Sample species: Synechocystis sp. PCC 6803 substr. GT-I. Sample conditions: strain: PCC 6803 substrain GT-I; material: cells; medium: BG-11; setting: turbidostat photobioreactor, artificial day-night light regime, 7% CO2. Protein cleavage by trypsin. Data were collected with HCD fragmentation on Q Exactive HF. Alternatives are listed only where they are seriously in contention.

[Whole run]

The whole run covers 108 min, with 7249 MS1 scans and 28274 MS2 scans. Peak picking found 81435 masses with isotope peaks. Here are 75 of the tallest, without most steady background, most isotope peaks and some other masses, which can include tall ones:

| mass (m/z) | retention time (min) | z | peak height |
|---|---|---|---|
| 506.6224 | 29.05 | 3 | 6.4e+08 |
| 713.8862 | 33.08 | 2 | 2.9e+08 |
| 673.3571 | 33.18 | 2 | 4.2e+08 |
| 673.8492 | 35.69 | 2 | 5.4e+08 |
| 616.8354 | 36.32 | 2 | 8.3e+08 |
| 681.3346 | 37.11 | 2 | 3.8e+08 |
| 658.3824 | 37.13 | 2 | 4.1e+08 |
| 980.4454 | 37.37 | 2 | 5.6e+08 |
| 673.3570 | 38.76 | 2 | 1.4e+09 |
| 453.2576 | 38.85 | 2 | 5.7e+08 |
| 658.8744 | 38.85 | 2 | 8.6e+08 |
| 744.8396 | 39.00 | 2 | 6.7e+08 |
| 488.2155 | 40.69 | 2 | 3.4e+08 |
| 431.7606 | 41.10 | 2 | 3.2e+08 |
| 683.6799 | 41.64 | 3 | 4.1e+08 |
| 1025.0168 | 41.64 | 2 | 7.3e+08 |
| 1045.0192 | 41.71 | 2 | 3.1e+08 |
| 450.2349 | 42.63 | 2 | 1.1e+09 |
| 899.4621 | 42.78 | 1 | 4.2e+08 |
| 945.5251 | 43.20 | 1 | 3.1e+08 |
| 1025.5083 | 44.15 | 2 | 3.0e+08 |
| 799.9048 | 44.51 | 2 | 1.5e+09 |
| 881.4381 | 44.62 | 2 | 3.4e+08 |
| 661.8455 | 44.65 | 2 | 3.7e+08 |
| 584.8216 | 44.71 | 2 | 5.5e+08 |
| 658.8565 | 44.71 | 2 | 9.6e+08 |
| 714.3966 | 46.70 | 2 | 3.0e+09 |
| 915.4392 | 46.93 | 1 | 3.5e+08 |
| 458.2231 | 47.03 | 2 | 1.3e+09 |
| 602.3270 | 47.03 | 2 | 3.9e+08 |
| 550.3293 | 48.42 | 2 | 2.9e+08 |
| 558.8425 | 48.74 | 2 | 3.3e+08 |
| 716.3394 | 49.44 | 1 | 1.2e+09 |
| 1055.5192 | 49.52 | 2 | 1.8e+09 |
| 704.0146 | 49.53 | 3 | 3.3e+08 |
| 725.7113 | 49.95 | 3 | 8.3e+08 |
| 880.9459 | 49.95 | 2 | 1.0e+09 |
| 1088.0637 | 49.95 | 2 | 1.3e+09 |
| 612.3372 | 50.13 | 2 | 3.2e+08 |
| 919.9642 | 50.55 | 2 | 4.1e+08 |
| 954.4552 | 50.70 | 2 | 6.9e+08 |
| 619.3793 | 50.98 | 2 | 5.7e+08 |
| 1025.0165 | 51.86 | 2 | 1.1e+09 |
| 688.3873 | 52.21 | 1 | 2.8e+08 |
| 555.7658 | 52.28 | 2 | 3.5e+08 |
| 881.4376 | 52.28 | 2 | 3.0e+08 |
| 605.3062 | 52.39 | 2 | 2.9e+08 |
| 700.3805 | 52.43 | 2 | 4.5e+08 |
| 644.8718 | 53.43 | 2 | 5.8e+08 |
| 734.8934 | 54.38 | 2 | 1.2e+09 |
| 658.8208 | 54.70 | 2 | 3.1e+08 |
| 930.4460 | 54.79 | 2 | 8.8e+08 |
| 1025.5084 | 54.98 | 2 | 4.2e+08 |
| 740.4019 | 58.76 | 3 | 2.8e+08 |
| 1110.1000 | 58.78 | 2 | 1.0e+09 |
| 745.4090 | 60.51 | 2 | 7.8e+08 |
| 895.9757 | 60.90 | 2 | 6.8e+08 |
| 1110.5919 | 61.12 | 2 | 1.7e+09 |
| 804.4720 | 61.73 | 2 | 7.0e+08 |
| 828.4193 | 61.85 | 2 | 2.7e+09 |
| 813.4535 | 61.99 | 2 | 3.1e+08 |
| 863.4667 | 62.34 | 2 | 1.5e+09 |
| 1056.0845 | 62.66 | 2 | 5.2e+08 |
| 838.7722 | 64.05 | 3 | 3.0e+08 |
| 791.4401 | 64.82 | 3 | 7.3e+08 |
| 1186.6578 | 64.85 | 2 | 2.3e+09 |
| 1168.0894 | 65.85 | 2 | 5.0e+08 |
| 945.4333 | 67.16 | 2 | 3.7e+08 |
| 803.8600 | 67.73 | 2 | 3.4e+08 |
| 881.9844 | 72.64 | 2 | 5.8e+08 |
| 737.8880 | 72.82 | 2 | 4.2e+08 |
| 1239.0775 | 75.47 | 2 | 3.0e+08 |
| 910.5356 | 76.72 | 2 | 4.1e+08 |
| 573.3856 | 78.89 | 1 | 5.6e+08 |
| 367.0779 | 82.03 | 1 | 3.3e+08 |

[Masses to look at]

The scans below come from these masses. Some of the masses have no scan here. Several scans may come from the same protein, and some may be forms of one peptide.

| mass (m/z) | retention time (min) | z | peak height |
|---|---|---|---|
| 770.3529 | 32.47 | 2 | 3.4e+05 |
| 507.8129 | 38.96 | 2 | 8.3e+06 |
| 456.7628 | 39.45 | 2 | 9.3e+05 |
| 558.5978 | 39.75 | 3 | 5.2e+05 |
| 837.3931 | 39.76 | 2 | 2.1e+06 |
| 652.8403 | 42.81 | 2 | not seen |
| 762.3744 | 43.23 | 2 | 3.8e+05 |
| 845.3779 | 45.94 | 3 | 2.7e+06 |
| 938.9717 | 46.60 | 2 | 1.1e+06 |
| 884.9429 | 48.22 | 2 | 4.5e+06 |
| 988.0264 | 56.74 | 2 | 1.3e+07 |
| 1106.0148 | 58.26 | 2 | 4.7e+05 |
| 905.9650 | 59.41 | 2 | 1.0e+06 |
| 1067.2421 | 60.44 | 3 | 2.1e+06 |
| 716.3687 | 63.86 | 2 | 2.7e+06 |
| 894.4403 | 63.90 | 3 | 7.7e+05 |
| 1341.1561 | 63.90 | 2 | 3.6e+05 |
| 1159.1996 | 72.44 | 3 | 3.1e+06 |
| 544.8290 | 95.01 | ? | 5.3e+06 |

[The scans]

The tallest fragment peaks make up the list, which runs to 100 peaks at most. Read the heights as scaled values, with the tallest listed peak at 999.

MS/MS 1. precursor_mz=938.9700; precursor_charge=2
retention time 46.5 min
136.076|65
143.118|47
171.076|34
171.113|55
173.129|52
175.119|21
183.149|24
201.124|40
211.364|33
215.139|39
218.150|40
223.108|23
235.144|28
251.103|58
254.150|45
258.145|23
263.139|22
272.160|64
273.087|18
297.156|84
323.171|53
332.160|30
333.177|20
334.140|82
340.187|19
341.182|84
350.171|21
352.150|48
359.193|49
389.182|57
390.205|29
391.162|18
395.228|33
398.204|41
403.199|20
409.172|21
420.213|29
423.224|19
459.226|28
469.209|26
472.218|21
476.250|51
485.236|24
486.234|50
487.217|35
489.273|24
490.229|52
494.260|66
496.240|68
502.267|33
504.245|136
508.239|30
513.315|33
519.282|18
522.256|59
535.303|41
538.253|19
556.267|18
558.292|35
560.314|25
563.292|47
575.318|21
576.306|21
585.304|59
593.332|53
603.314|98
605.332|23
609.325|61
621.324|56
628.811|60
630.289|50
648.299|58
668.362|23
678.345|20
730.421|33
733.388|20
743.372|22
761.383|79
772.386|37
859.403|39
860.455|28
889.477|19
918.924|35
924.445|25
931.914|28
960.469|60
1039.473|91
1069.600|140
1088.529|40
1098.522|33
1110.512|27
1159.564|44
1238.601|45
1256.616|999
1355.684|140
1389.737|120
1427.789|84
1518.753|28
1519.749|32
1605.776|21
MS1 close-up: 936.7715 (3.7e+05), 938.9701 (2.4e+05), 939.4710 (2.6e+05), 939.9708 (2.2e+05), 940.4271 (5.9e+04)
Rank 1: GLTSYVPAQTSYIYDAK
Estimated confidence: 99%
Source protein: Penicillin-binding protein 1B (mrcA, P74216)
Peak assignments: 1256.616 y11+, 1355.684 y12+, 504.245 b5-H2O+, 603.314 b6-H2O+, 341.182 b4-H2O+, 297.156 PAQ internal, 334.140 TSY-H2O internal, 496.240 y4+, 494.260 a5+, 136.076 imm Y, 272.160 b3+, 609.325 y5+, 628.811 y11++, 960.469 y8+, 522.256 b5+, 251.103 SY internal, 648.299 PAQTSY internal, 621.324 b6+, 171.113 b2+, 593.332 a6+, 359.193 b4+, 352.150 TSY internal, 143.118 a2+, 1238.601 y11-H2O+, 254.150 b3-H2O+, 1159.564 y10+, 398.204 PAQT internal, 1088.529 y9+, 218.150 y2+, 201.124 y2-NH3+, 215.139 LT internal, 772.386 y6+, 1519.749 y13+ isotope, 332.160 SYV-H2O internal, 1518.753 y13+, 235.144 YV-CO internal, 485.236 PAQTS internal, 223.108 SY-CO internal, 263.139 YV internal, 1605.776 y14+, 350.171 SYV internal, 333.177 y3+, 678.345 y12++

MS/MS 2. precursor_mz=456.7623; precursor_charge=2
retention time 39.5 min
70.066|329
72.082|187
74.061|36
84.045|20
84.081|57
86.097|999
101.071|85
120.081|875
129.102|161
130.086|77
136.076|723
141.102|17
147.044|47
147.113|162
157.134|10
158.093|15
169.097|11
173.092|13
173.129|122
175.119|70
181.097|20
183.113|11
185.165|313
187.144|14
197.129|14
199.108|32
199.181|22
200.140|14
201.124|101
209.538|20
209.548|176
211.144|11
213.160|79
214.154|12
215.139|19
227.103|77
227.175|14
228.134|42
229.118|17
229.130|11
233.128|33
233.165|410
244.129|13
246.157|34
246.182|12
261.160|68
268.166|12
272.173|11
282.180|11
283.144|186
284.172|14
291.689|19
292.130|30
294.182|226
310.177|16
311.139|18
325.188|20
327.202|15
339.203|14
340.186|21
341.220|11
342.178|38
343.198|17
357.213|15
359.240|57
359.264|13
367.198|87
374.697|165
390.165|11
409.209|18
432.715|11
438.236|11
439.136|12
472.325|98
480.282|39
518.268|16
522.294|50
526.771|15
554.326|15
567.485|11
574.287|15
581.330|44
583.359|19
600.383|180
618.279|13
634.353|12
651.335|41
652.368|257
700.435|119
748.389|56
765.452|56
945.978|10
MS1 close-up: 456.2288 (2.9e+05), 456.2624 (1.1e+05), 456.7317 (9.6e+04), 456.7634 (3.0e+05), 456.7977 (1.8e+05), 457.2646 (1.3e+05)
Rank 1: FLATLGYK
Estimated confidence: 99%
Source protein: UPF0053 protein sll1254 (sll1254, P74078)
Peak assignments: 86.097 imm L/I, 120.081 imm F, 136.076 imm Y, 233.165 a2+, 652.368 y6+, 147.113 y1+, 129.102 y1-H2O+, 367.198 y3+, 130.086 y1-NH3+, 261.160 b2+, 84.081 imm K-NH3, 765.452 y7+, 581.330 y5+, 480.282 y4+, 74.061 imm T, 215.139 TL internal, 343.198 ATLG internal, 310.177 y2+, 197.129 TL-H2O internal, 187.144 TL-CO internal, 173.092 AT internal, 634.353 y6-H2O+

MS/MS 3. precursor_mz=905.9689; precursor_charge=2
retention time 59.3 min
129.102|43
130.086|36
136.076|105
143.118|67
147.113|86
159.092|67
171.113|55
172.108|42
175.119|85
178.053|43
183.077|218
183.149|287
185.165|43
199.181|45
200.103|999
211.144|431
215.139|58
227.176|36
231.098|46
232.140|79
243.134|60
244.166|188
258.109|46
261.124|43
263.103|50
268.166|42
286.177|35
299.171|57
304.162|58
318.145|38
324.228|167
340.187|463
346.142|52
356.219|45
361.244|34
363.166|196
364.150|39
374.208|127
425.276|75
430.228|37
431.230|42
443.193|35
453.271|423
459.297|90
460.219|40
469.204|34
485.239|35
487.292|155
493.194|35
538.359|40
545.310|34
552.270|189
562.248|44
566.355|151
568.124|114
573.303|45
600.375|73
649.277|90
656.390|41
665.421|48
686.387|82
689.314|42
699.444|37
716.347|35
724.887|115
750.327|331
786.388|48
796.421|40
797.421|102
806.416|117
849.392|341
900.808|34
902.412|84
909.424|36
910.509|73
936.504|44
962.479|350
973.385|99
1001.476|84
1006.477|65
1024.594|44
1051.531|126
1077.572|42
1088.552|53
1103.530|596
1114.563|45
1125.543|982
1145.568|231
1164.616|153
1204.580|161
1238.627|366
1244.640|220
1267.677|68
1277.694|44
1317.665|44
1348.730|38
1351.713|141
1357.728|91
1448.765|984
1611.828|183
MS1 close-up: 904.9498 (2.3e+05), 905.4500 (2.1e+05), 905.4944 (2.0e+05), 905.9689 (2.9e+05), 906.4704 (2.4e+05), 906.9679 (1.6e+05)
Rank 1: AQYPLIYLVTSEEER
Estimated confidence: 99%
Source protein: Uncharacterized AAA domain-containing protein ycf46 (slr0374, Q55589)
Peak assignments: 200.103 b2+, 1448.765 y12+, 1125.543 y9+, 211.144 PL internal, 1238.627 y10+, 962.479 y8+, 849.392 y7+, 750.327 y6+, 183.149 PL-CO internal, 183.077 b2-NH3+, 363.166 b3+, 1611.828 y13+, 324.228 PLI internal, 487.292 YPLI internal, 1351.713 y11+, 374.208 YPL internal, 806.416 y13++, 724.887 y12++, 136.076 imm Y, 649.277 y5+, 175.119 y1+, 686.387 b6+, 600.375 PLIYL internal, 304.162 y2+, 346.142 b3-NH3+, 199.181 LI-CO internal, 573.303 b5+, 562.248 y4+, 261.124 YP internal, 172.108 a2+, 460.219 b4+, 699.444 PLIYLV internal, 227.176 LI internal, 443.193 b4-NH3+, 545.310 a5+
Probable co-eluting peptide: FDTELTPPGFNLMDGR (2+), giving 232.140 y2+, 263.103 b2+, 364.150 b3+, 493.194 b4+, 909.424 y8+, 1006.477 y9+, 1103.530 y10+, 1204.580 y11+, 1317.665 y12+

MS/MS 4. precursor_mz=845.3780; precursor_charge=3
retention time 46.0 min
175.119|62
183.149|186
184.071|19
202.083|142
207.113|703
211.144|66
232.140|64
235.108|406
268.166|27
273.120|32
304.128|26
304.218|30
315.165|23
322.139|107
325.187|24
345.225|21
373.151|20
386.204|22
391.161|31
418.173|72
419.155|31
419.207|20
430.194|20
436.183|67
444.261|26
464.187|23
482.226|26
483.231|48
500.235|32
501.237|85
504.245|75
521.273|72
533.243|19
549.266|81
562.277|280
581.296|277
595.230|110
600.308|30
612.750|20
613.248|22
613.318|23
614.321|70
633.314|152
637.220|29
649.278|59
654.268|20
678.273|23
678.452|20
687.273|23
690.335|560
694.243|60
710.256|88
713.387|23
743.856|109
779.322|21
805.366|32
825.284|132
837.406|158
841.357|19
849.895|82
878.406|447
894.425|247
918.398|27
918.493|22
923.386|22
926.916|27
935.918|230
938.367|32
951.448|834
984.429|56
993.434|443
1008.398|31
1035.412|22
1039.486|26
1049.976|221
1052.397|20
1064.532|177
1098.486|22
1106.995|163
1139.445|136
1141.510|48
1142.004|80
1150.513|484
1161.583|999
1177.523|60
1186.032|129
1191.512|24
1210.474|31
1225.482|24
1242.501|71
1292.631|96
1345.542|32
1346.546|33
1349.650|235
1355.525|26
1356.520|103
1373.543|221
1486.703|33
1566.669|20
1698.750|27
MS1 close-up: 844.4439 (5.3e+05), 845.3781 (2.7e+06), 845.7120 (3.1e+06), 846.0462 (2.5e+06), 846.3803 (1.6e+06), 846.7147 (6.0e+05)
Rank 1: YASNLDDGPDHGMPLGGFGAGC[Carbamidomethyl]IGR
Estimated confidence: 99%
Source protein: Sll1775 protein (sll1775, P73619)
Peak assignments: 1161.583 y12+, 951.448 y10+, 207.113 a2+, 690.335 y7+, 1150.513 y23++, 878.406 y18++, 993.434 y20++, 235.108 b2+, 562.277 y5+, 581.296 y12++, 894.425 y9+, 1349.650 y14+, 935.918 y19++, 1373.543 b13+, 1049.976 y21++, 183.149 PL-CO internal, 1064.532 y11+, 1106.995 y22++, 837.406 y8+, 633.314 y6+, 202.083 SN internal, 1186.032 y24++, 743.856 y15++, 322.139 b3+, 1356.520 b13-NH3+, 1292.631 y13+, 849.895 y17++, 549.266 b5+, 1142.004 y23-NH3++, 418.173 b4-H2O+, 521.273 a5+, 1242.501 b12+, 436.183 b4+, 211.144 PL internal, 232.140 y2+, 175.119 y1+, 1177.523 y24-NH3++, 984.429 y20-H2O++, 1141.510 y23-H2O++, 1346.546 a13+ isotope, 1486.703 y15+, 273.120 ASN internal, 1345.542 a13+, 419.155 b4-NH3+, 268.166 PLG internal, 926.916 y19-H2O++, 304.128 b3-H2O+, 1355.525 b13-H2O+, 1225.482 b12-NH3+, 325.187 PLGG internal, 687.273 b13++, 315.165 SNL internal, 678.273 b13-H2O++, 1098.486 y22-NH3++, 386.204 ASNL internal, 613.248 b12-H2O++ isotope, 345.225 y3+, 779.322 b7+, 612.750 b12-H2O++, 419.207 y8++, 430.194 SNLD internal, 184.071 SN-H2O internal

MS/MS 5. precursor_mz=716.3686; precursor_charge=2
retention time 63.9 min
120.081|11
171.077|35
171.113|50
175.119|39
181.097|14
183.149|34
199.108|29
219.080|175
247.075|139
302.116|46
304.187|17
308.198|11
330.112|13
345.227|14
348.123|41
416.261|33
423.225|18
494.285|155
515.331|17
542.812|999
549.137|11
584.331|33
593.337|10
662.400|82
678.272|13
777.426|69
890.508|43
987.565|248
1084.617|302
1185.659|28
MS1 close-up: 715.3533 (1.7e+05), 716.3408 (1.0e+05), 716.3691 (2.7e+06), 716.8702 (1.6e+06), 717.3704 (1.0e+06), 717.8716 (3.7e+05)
Rank 1: DMTPPLDFVGALR
Estimated confidence: 99%
Source protein: Indole-3-glycerol phosphate synthase (trpC, Q55508)
Peak assignments: 542.812 y10++, 1084.617 y10+, 987.565 y9+, 219.080 a2+, 494.285 y9++, 247.075 b2+, 662.400 y6+, 777.426 y7+, 171.113 TP-CO internal, 890.508 y8+, 348.123 b3+, 175.119 y1+, 416.261 y4+, 584.331 y11-H2O++, 199.108 TP internal, 1185.659 y11+, 423.225 PPLD internal, 515.331 y5+, 181.097 TP-H2O internal, 330.112 b3-H2O+, 120.081 imm F, 308.198 PPL internal, 593.337 y11++

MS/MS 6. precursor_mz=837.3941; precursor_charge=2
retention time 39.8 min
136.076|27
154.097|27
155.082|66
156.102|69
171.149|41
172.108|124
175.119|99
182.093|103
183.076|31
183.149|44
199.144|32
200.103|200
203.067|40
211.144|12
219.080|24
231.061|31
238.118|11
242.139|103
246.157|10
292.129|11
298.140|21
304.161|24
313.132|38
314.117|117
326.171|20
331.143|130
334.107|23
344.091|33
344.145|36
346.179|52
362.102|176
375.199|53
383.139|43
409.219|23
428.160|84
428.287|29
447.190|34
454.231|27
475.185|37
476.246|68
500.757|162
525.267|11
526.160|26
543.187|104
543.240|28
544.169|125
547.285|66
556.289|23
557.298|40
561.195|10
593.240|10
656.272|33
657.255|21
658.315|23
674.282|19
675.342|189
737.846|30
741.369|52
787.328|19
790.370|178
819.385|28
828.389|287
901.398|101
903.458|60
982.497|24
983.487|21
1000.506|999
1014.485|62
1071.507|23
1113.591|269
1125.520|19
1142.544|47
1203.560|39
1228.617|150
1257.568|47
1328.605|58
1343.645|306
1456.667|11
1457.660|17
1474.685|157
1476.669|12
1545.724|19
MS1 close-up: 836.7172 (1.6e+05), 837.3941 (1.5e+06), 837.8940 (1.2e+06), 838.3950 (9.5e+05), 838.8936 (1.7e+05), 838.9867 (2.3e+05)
Rank 1: VVM[Oxidation]ADQLC[Carbamidomethyl]GQFYAR
Estimated confidence: 99%
Source protein: Sll1775 protein (sll1775, P73619)
Peak assignments: 828.389 precursor-H2O++, 901.398 y7+, 175.119 y1+, 1014.485 y8+, 1328.605 y11+, 346.179 b3+, 741.369 y6+, 1142.544 y9+, 1257.568 y10+, 171.149 a2+, 199.144 b2+, 136.076 imm Y, 409.219 y3+, 556.289 y4+, 1125.520 y9-NH3+, 246.157 y2+

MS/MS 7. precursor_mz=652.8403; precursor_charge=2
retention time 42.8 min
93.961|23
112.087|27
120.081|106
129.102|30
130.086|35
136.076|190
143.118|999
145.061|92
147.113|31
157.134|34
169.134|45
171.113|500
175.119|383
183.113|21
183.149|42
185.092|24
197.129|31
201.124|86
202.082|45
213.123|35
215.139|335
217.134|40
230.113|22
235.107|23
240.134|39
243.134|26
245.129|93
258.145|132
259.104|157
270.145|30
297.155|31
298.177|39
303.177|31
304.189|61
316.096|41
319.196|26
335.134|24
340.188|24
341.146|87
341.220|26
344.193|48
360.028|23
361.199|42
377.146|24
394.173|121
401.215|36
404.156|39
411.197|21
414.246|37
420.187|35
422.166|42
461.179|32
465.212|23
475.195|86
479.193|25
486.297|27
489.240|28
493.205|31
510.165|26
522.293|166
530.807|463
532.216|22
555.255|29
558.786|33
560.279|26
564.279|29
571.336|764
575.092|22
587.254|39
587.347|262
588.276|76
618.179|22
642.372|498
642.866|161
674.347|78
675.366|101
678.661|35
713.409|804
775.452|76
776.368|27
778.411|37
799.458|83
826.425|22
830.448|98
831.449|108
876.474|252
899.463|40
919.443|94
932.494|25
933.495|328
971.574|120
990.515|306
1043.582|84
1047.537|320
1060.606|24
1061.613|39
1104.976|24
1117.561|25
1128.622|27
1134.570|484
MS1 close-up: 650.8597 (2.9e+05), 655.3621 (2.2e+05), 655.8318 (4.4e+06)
Rank 1: GISGGGYAAPIWR
Estimated confidence: 99%
Source protein: Penicillin-binding protein 1B (mrcA, P74216)
Peak assignments: 143.118 a2+, 713.409 y6+, 571.336 y4+, 171.113 b2+, 642.372 y5+, 1134.570 y11+, 175.119 y1+, 933.495 y8+, 1047.537 y10+, 990.515 y9+, 876.474 y7+, 136.076 imm Y, 259.104 SGGG internal, 258.145 b3+, 145.061 SG internal, 201.124 IS internal, 202.082 SGG internal, 361.199 y2+, 240.134 b3-H2O+, 558.786 y11-H2O++, 297.155 b4-H2O+, 112.087 imm R-NH3, 335.134 GGGY internal, 235.107 YA internal, 411.197 b6-H2O+, 183.113 IS-H2O internal

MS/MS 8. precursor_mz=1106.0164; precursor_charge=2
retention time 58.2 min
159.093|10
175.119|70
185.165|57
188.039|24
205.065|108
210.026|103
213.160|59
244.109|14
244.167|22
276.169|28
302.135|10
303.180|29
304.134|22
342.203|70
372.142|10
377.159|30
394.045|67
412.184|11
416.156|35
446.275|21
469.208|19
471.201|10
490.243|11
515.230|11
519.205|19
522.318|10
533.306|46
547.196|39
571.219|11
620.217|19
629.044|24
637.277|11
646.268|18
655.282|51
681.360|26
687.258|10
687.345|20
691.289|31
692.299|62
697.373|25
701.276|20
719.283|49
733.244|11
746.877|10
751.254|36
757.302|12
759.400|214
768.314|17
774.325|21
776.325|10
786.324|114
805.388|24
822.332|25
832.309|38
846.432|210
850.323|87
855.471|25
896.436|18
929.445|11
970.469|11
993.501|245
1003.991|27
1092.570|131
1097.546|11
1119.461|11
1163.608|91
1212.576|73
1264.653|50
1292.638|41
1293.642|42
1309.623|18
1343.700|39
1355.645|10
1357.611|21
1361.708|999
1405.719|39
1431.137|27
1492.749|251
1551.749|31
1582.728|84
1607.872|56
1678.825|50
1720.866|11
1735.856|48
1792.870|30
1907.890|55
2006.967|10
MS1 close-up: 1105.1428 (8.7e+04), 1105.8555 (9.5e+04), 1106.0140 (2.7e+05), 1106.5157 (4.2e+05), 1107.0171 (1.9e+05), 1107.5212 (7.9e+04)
Rank 1: GM[Oxidation]VN[Deamidated]GGWMPTAVFSPESGITR
Estimated confidence: 99%
Source protein: Perosamine synthetase (rfbE, P72893)
Peak assignments: 1361.708 y13+, 1492.749 y14+, 993.501 y9+, 759.400 y7+, 846.432 y8+, 1092.570 y10+, 786.324 b8-CH4SO+, 205.065 b2+, 1163.608 y11+, 850.323 b8+, 175.119 y1+, 1907.890 y18+, 655.282 b7-CH4SO+, 1264.653 y12+, 1678.825 y15+, 719.283 b7+, 1735.856 y16+, 533.306 y5+, 1343.700 y13-H2O+, 832.309 b8-H2O+, 416.156 N[Deamidated]GGW internal, 691.289 a7+, 1792.870 y17+, 276.169 y2+, 1003.991 y19++, 681.360 y13++, 822.332 a8+, 304.134 b3+, 446.275 y4+, 701.276 b7-H2O+, 469.208 b6-CH4SO+, 244.109 GW internal, 412.184 b5-CH4SO+, 1119.461 b11+, 159.093 imm W, 746.877 y14++, 2006.967 y19+

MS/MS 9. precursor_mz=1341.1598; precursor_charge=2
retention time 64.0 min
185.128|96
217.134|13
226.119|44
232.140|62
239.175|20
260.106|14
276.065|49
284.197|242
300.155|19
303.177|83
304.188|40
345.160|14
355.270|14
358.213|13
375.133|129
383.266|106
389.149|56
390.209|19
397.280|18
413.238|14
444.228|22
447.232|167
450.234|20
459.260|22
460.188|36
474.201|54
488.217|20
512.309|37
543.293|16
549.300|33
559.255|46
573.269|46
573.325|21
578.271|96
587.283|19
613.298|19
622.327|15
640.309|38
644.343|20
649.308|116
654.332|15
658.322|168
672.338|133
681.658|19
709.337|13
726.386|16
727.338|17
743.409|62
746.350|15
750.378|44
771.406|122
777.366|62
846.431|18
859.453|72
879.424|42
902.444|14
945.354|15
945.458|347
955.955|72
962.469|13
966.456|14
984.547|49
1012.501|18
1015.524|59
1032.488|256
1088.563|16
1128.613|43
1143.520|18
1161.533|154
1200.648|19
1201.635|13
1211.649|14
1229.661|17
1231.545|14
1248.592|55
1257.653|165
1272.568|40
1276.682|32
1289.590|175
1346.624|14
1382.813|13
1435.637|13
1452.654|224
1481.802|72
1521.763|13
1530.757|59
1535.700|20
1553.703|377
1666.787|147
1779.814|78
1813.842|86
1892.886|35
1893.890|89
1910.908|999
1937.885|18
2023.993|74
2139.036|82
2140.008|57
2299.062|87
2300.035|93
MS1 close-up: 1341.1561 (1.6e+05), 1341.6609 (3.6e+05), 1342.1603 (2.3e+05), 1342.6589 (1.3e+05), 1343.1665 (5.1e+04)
Rank 1: ALVVC[Carbamidomethyl]DLPFLTYQESPAQAMGSAGR
Estimated confidence: 99%
Source protein: 3-methyl-2-oxobutanoate hydroxymethyltransferase (panB, P52997)
Peak assignments: 1910.908 y18+, 1553.703 y15+, 945.458 y10+, 1032.488 y11+, 284.197 b3+, 1452.654 y14+, 1289.590 y13+, 658.322 b6+, 447.232 y5+, 1161.533 y12+, 1666.787 y16+, 375.133 VC[Carbamidomethyl]D internal, 771.406 b7+, 649.308 y7+, 383.266 b4+, 185.128 b2+, 578.271 y6+, 1893.890 y18-NH3+, 2299.062 y21+, 1813.842 y17+, 303.177 y3+, 2139.036 y20+, 2023.993 y19+, 955.955 y18++, 232.140 y2+, 743.409 a7+, 777.366 y8+, 1015.524 b9+, 389.149 C[Carbamidomethyl]DL internal, 474.201 VVC[Carbamidomethyl]D internal, 276.065 C[Carbamidomethyl]D internal, 750.378 PFLTYQ internal, 1128.613 b10+, 1272.568 y13-NH3+, 640.309 b6-H2O+, 1892.886 y18-H2O+, 459.260 PFLT internal, 488.217 VC[Carbamidomethyl]DL internal, 1535.700 y15-H2O+, 390.209 y4+, 1143.520 y12-H2O+, 1012.501 y19++, 1229.661 b11+, 543.293 b5+, 622.327 PFLTY internal, 1211.649 b11-H2O+, 355.270 a4+, 260.106 VC[Carbamidomethyl] internal, 358.213 LPF internal, 1435.637 y14-NH3+

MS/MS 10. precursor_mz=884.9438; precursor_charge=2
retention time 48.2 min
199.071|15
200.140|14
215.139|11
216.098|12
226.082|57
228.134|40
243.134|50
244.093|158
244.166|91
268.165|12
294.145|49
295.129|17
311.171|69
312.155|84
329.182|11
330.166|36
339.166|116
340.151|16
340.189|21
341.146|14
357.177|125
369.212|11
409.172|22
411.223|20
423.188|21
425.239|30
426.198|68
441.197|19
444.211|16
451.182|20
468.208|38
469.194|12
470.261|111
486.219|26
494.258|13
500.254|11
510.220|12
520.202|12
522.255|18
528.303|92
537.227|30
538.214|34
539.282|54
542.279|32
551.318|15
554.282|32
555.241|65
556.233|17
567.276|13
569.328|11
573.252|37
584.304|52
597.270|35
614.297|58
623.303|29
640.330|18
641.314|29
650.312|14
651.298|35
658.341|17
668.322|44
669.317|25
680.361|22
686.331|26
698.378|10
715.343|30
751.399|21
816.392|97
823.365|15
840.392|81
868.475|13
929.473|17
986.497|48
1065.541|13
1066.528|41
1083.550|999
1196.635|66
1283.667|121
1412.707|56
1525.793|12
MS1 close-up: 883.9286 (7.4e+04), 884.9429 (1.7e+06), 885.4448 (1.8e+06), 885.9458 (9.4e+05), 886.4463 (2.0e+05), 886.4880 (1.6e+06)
Rank 1: ENLESLPGITMNPEPK
Estimated confidence: 99%
Source protein: Perosamine synthetase (rfbE, P72893)
Peak assignments: 1083.550 y10+, 244.093 b2+, 357.177 b3+, 1283.667 y12+, 339.166 b3-H2O+, 470.261 y4+, 816.392 y7+, 244.166 y2+, 312.155 LES-H2O internal, 1196.635 y11+, 555.241 b5-H2O+, 614.297 PGITMN internal, 226.082 b2-H2O+, 1412.707 y13+, 584.304 y5+, 243.134 LE internal, 986.497 y9+, 668.322 b6-H2O+, 1066.528 y10-NH3+, 228.134 NL internal, 468.208 b4-H2O+, 573.252 b5+, 330.166 LES internal, 542.279 y10++, 715.343 y6+, 486.219 b4+, 686.331 b6+, 658.341 a6+, 929.473 y8+, 444.211 NLES internal, 340.151 b3-NH3+, 200.140 NL-CO internal, 341.146 NPE internal, 1065.541 y10-H2O+, 567.276 y5-NH3+, 1525.793 y14+, 469.194 b4-NH3+, 268.165 LPG internal, 216.098 a2+, 369.212 PGIT internal, 215.139 IT internal, 500.254 PGITM internal, 329.182 a3+

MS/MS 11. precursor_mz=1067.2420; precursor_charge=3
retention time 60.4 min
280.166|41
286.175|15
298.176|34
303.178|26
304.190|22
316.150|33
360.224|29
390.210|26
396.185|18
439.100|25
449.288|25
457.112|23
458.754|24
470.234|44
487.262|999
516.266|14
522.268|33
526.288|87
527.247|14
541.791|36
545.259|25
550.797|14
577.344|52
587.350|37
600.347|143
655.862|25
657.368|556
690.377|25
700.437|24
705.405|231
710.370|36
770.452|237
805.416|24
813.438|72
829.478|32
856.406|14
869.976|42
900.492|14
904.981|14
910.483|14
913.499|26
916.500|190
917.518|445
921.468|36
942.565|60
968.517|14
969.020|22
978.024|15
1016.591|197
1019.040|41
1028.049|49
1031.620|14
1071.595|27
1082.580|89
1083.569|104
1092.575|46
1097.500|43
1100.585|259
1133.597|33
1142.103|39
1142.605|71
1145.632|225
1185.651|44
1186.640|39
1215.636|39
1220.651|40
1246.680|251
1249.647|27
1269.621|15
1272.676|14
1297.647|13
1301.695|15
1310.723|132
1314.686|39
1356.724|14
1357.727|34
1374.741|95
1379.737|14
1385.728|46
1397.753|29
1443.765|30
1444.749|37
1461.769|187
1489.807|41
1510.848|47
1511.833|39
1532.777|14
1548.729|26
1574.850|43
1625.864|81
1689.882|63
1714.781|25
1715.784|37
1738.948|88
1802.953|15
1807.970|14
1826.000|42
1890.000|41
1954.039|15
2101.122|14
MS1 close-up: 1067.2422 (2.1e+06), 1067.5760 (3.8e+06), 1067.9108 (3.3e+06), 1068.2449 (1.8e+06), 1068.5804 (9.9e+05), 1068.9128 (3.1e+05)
Rank 1: VVLHQQPNPSPISLDLSQTEVFLGLPSQR
Estimated confidence: 99%
Source protein: Slr1266 protein (slr1266, P74179)
Peak assignments: 487.262 y4+, 657.368 y6+, 917.518 y8+, 1100.585 b10+, 1246.680 y11+, 770.452 y7+, 705.405 b6+, 1145.632 y10+, 1016.591 y9+, 916.500 b8+, 1461.769 y13+, 600.347 y5+, 1310.723 b12+, 1083.569 b10-NH3+, 1374.741 y12+, 1082.580 b10-H2O+, 1738.948 b16+, 526.288 PISLD internal, 1625.864 b15+, 813.438 b15++, 1142.605 y21++, 1689.882 y15+, 577.344 b5+, 1028.049 b19++, 1510.848 b14+, 1092.575 b20++, 470.234 y4-NH3+, 1574.850 y14+, 869.976 b16++, 1019.040 b19-H2O++, 280.166 SPI-H2O internal, 1890.000 y17+, 1142.103 b21++, 1215.636 b22++, 1444.749 y26++, 541.791 b10-H2O++, 298.176 SPI internal, 316.150 SLD internal, 1133.597 b21-NH3++, 1443.765 y13-H2O+, 1397.753 b13+, 390.210 y3+, 913.499 b17++, 303.178 y2+, 655.862 b12++, 449.288 b4+, 690.377 b13-H2O++, 458.754 b8++, 969.020 b18-H2O++ isotope, 396.185 PNPS internal, 1954.039 b18+, 1802.953 y16+, 1356.724 y12-H2O+, 1379.737 b13-H2O+, 550.797 b10++, 904.981 b17-NH3++, 968.517 b18-H2O++, 900.492 y8-NH3+, 1807.970 b17-H2O+

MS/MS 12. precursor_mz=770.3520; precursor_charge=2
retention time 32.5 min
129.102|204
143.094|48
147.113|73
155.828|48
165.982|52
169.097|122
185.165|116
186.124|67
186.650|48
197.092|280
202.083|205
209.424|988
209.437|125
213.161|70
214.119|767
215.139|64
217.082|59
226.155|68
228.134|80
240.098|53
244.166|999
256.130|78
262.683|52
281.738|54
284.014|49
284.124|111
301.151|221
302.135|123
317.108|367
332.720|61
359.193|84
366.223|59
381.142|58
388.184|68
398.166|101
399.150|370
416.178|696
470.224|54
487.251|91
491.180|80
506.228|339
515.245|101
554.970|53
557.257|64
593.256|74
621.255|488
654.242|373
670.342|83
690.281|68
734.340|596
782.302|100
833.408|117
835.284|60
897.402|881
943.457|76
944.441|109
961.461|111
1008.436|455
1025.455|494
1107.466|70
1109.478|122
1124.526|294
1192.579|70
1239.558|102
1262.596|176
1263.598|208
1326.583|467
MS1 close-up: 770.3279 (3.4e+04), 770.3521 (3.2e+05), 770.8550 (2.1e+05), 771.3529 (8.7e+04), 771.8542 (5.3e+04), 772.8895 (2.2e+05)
Rank 1: VNSDVQYLDM[Oxidation]DPK
Estimated confidence: 99%
Source protein: 3-amino-5-hydroxybenzoic acid synthase (slr1140, P73264)
Peak assignments: 244.166 y2+, 897.402 y7+, 214.119 b2+, 416.178 b4+, 734.340 y6+, 1025.455 y8+, 621.255 y5+, 1326.583 y11+, 1008.436 y8-NH3+, 399.150 b4-NH3+, 317.108 NSD internal, 506.228 y4+, 1124.526 y9+, 197.092 b2-NH3+, 301.151 b3+, 1263.598 y11-CH4SO+ isotope, 202.083 NS internal, 129.102 y1-H2O+, 1262.596 y11-CH4SO+, 302.135 SDV internal, 833.408 y7-CH4SO+, 284.124 b3-NH3+, 961.461 y8-CH4SO+, 1239.558 y10+, 515.245 b5+, 398.166 b4-H2O+, 487.251 a5+, 359.193 y3+, 670.342 y6-CH4SO+, 228.134 VQ internal, 491.180 LDM[Oxidation]D internal, 147.113 y1+, 388.184 a4+, 226.155 y2-H2O+, 186.124 a2+, 557.257 y5-CH4SO+

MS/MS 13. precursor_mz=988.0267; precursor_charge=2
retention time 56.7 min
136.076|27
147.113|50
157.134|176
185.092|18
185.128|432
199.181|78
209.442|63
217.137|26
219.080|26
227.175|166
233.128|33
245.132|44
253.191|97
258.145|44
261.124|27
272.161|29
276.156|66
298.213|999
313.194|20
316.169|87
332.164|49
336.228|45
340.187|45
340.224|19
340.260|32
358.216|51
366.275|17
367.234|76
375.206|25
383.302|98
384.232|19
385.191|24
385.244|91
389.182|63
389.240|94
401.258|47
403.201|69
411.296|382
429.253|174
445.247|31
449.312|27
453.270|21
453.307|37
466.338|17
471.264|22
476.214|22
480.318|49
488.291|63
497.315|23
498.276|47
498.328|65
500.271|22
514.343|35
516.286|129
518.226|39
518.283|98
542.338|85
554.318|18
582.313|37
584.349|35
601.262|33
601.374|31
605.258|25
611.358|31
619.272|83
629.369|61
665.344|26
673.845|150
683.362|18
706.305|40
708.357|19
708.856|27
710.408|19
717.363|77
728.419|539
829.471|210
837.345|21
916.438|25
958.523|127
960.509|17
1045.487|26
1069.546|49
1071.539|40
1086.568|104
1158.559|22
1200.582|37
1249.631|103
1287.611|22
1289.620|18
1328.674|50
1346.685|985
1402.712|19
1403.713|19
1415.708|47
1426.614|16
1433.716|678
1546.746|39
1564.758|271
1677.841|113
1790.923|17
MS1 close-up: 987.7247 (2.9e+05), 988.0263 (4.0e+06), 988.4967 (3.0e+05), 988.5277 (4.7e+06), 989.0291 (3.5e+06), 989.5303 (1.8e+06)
Rank 1: AIILMSPYQETPIELEK
Estimated confidence: 99%
Source protein: Uncharacterized AAA domain-containing protein ycf46 (slr0374, Q55589)
Peak assignments: 298.213 b3+, 1346.685 y11+, 1433.716 y12+, 728.419 y6+, 185.128 b2+, 411.296 b4+, 1564.758 y13+, 829.471 y7+, 157.134 a2+, 227.175 II internal, 673.845 y11++, 1677.841 y14+, 1086.568 y9+, 1249.631 y10+, 383.302 a4+, 518.283 y4+, 389.240 y3+, 542.338 b5+, 619.272 PYQET internal, 199.181 II-CO internal, 717.363 y12++, 276.156 y2+, 389.182 PYQ internal, 629.369 b6+, 358.216 ILM internal, 147.113 y1+, 1328.674 y11-H2O+, 332.164 LMS internal, 1069.546 y9-NH3+, 1415.708 y12-H2O+, 340.187 PIE internal, 245.132 LM internal, 258.145 y2-H2O+, 518.226 PYQE internal, 1546.746 y13-H2O+, 582.313 PIELE internal, 514.343 a5+, 233.128 PY-CO internal, 340.260 IIL internal, 445.247 ILMS internal, 611.358 b6-H2O+, 601.374 a6+, 136.076 imm Y, 708.856 y12-H2O++ isotope, 261.124 PY internal, 219.080 MS internal, 217.137 LM-CO internal, 476.214 SPYQ internal, 500.271 y4-H2O+, 453.270 PIEL internal, 710.408 y6-H2O+, 708.357 y12-H2O++, 185.092 SP internal, 1790.923 y15+

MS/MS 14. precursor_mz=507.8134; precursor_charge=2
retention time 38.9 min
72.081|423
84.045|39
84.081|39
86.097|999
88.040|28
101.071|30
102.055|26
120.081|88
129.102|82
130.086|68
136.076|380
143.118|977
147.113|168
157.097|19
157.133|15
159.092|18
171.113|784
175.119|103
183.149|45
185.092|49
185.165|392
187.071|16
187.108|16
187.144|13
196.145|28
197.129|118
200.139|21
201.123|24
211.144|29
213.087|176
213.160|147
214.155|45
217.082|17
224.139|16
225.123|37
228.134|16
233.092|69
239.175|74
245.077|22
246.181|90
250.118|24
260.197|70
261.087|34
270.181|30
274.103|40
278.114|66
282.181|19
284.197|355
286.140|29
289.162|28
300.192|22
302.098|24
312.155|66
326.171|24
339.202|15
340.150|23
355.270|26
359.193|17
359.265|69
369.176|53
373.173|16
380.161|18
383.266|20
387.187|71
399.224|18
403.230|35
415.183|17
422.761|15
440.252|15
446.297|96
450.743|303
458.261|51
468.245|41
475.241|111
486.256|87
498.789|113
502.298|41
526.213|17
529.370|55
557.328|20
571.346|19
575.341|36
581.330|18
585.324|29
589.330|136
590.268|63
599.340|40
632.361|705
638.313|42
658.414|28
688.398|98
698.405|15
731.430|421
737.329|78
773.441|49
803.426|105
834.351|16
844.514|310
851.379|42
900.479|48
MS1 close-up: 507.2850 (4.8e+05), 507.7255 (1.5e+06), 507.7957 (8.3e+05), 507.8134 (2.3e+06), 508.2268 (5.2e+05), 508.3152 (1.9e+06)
Rank 1: AVLVGESLVK
Estimated confidence: 99%
Source protein: Indole-3-glycerol phosphate synthase (trpC, Q55508)
Peak assignments: 86.097 imm L/I, 143.118 a2+, 171.113 b2+, 632.361 y6+, 72.081 imm V, 731.430 y7+, 185.165 VL-CO internal, 284.197 b3+, 844.514 y8+, 147.113 y1+, 213.160 VL internal, 446.297 y4+, 246.181 y2+, 129.102 y1-H2O+, 387.187 GESL internal, 359.265 y3+, 130.086 y1-NH3+, 274.103 GES internal, 84.045 imm E-H2O, 84.081 imm K-NH3, 575.341 y5+, 270.181 LVG internal, 286.140 VGE internal, 355.270 a4+, 102.055 imm E, 201.123 SL internal, 300.192 SLV internal, 557.328 y5-H2O+, 383.266 b4+, 282.181 SLV-H2O internal, 157.097 VG internal, 399.224 LVGE internal, 217.082 ES internal, 373.173 VGES internal, 187.071 GE internal, 422.761 y8++

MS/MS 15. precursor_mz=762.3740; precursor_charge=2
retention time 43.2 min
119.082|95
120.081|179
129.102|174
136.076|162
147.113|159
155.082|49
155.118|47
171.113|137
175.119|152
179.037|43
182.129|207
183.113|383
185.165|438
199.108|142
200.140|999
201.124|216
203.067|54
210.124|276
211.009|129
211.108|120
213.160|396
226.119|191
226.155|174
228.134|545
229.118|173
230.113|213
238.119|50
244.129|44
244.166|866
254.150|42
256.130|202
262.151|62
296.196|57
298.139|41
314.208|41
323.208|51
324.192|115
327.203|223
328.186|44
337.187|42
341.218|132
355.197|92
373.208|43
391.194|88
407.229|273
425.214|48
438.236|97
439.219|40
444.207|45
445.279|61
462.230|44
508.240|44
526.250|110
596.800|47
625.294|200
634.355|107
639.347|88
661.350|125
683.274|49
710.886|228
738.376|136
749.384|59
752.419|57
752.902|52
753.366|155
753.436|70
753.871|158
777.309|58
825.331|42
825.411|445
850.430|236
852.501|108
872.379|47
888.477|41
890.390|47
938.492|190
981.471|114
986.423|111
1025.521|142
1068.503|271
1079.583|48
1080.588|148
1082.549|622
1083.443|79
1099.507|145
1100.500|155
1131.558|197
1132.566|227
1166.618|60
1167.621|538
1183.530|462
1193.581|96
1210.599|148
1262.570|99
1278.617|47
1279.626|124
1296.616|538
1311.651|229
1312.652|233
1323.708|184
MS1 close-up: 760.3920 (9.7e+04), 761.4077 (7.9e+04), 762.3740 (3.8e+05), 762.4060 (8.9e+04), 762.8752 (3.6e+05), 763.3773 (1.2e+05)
Rank 1: QVIDSMTDNLYPK
Estimated confidence: 99%
Source protein: Perosamine synthetase (rfbE, P72893)
Peak assignments: 200.140 a2+, 244.166 y2+, 228.134 b2+, 1296.616 y11+, 1183.530 y10+, 185.165 VI-CO internal, 213.160 VI internal, 210.124 b2-H2O+, 407.229 y3+, 1068.503 y9+, 850.430 y7+, 201.124 ID-CO internal, 129.102 y1-H2O+, 226.155 y2-H2O+, 229.118 ID internal, 136.076 imm Y, 147.113 y1+, 753.871 precursor-H2O++ isotope, 753.366 precursor-H2O++, 1100.500 b10-NH3+, 1099.507 b10-H2O+, 341.218 b3+, 211.108 b2-NH3+, 324.192 b3-NH3+, 981.471 y8+, 986.423 b9-H2O+, 526.250 b5-NH3+, 634.355 y5+, 1262.570 b11-H2O+, 438.236 b4-H2O+, 749.384 y6+, 203.067 DS internal, 323.208 b3-H2O+, 872.379 b8-H2O+, 890.390 b8+, 444.207 TDNL internal, 328.186 VID internal, 439.219 b4-NH3+

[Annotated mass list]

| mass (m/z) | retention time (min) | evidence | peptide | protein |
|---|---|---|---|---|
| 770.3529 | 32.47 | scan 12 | VNSDVQYLDM[Oxidation]DPK | 3-amino-5-hydroxybenzoic acid synthase (P73264) |
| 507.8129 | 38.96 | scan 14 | AVLVGESLVK | trpC |
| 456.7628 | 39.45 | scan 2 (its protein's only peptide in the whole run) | FLATLGYK | sll1254 (rests on one peptide) |
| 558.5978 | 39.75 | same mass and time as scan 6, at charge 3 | VVM[Oxidation]ADQLC[Carbamidomethyl]GQFYAR | Sll1775 protein (P73619) |
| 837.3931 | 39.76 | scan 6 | VVM[Oxidation]ADQLC[Carbamidomethyl]GQFYAR | Sll1775 protein (P73619) |
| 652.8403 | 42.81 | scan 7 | GISGGGYAAPIWR | mrcA |
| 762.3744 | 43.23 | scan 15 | QVIDSMTDNLYPK | rfbE |
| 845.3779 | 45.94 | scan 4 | YASNLDDGPDHGMPLGGFGAGC[Carbamidomethyl]IGR | Sll1775 protein (P73619) |
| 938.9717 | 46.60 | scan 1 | GLTSYVPAQTSYIYDAK | mrcA |
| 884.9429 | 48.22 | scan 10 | ENLESLPGITMNPEPK | rfbE |
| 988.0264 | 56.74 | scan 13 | AIILMSPYQETPIELEK | Uncharacterized AAA domain-containing protein ycf46 (Q55589) |
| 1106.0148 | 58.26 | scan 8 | GM[Oxidation]VN[Deamidated]GGWMPTAVFSPESGITR | rfbE |
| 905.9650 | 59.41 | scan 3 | AQYPLIYLVTSEEER | Uncharacterized AAA domain-containing protein ycf46 (Q55589) |
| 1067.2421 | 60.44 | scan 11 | VVLHQQPNPSPISLDLSQTEVFLGLPSQR | Slr1266 protein (P74179) |
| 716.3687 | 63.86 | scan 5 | DMTPPLDFVGALR | trpC |
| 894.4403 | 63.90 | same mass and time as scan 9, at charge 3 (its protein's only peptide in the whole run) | ALVVC[Carbamidomethyl]DLPFLTYQESPAQAMGSAGR | panB (rests on one peptide) |
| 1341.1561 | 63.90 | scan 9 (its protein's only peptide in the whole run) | ALVVC[Carbamidomethyl]DLPFLTYQESPAQAMGSAGR | panB (rests on one peptide) |
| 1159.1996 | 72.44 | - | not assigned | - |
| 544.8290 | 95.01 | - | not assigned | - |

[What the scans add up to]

- Scans 1 and 7: 2 peptides of Penicillin-binding protein 1B (mrcA, P74216). These scans cover residues 64-80 and 606-618 of its 650 residues.
- Scans 3 and 13: 2 peptides of Uncharacterized AAA domain-containing protein ycf46 (slr0374, Q55589). These scans cover residues 11-25 and 115-131 of its 501 residues.
- Scans 4 and 6: 2 peptides of Sll1775 protein (sll1775, P73619). These scans cover residues 31-55 and 658-671 of its 817 residues.
- Scans 5 and 14: 2 peptides of Indole-3-glycerol phosphate synthase (trpC, Q55508). These scans cover residues 61-73 and 271-280 of its 295 residues.
- Scans 8, 10 and 15: 3 peptides of Perosamine synthetase (rfbE, P72893). These scans cover residues 264-300 and 359-371 of its 378 residues.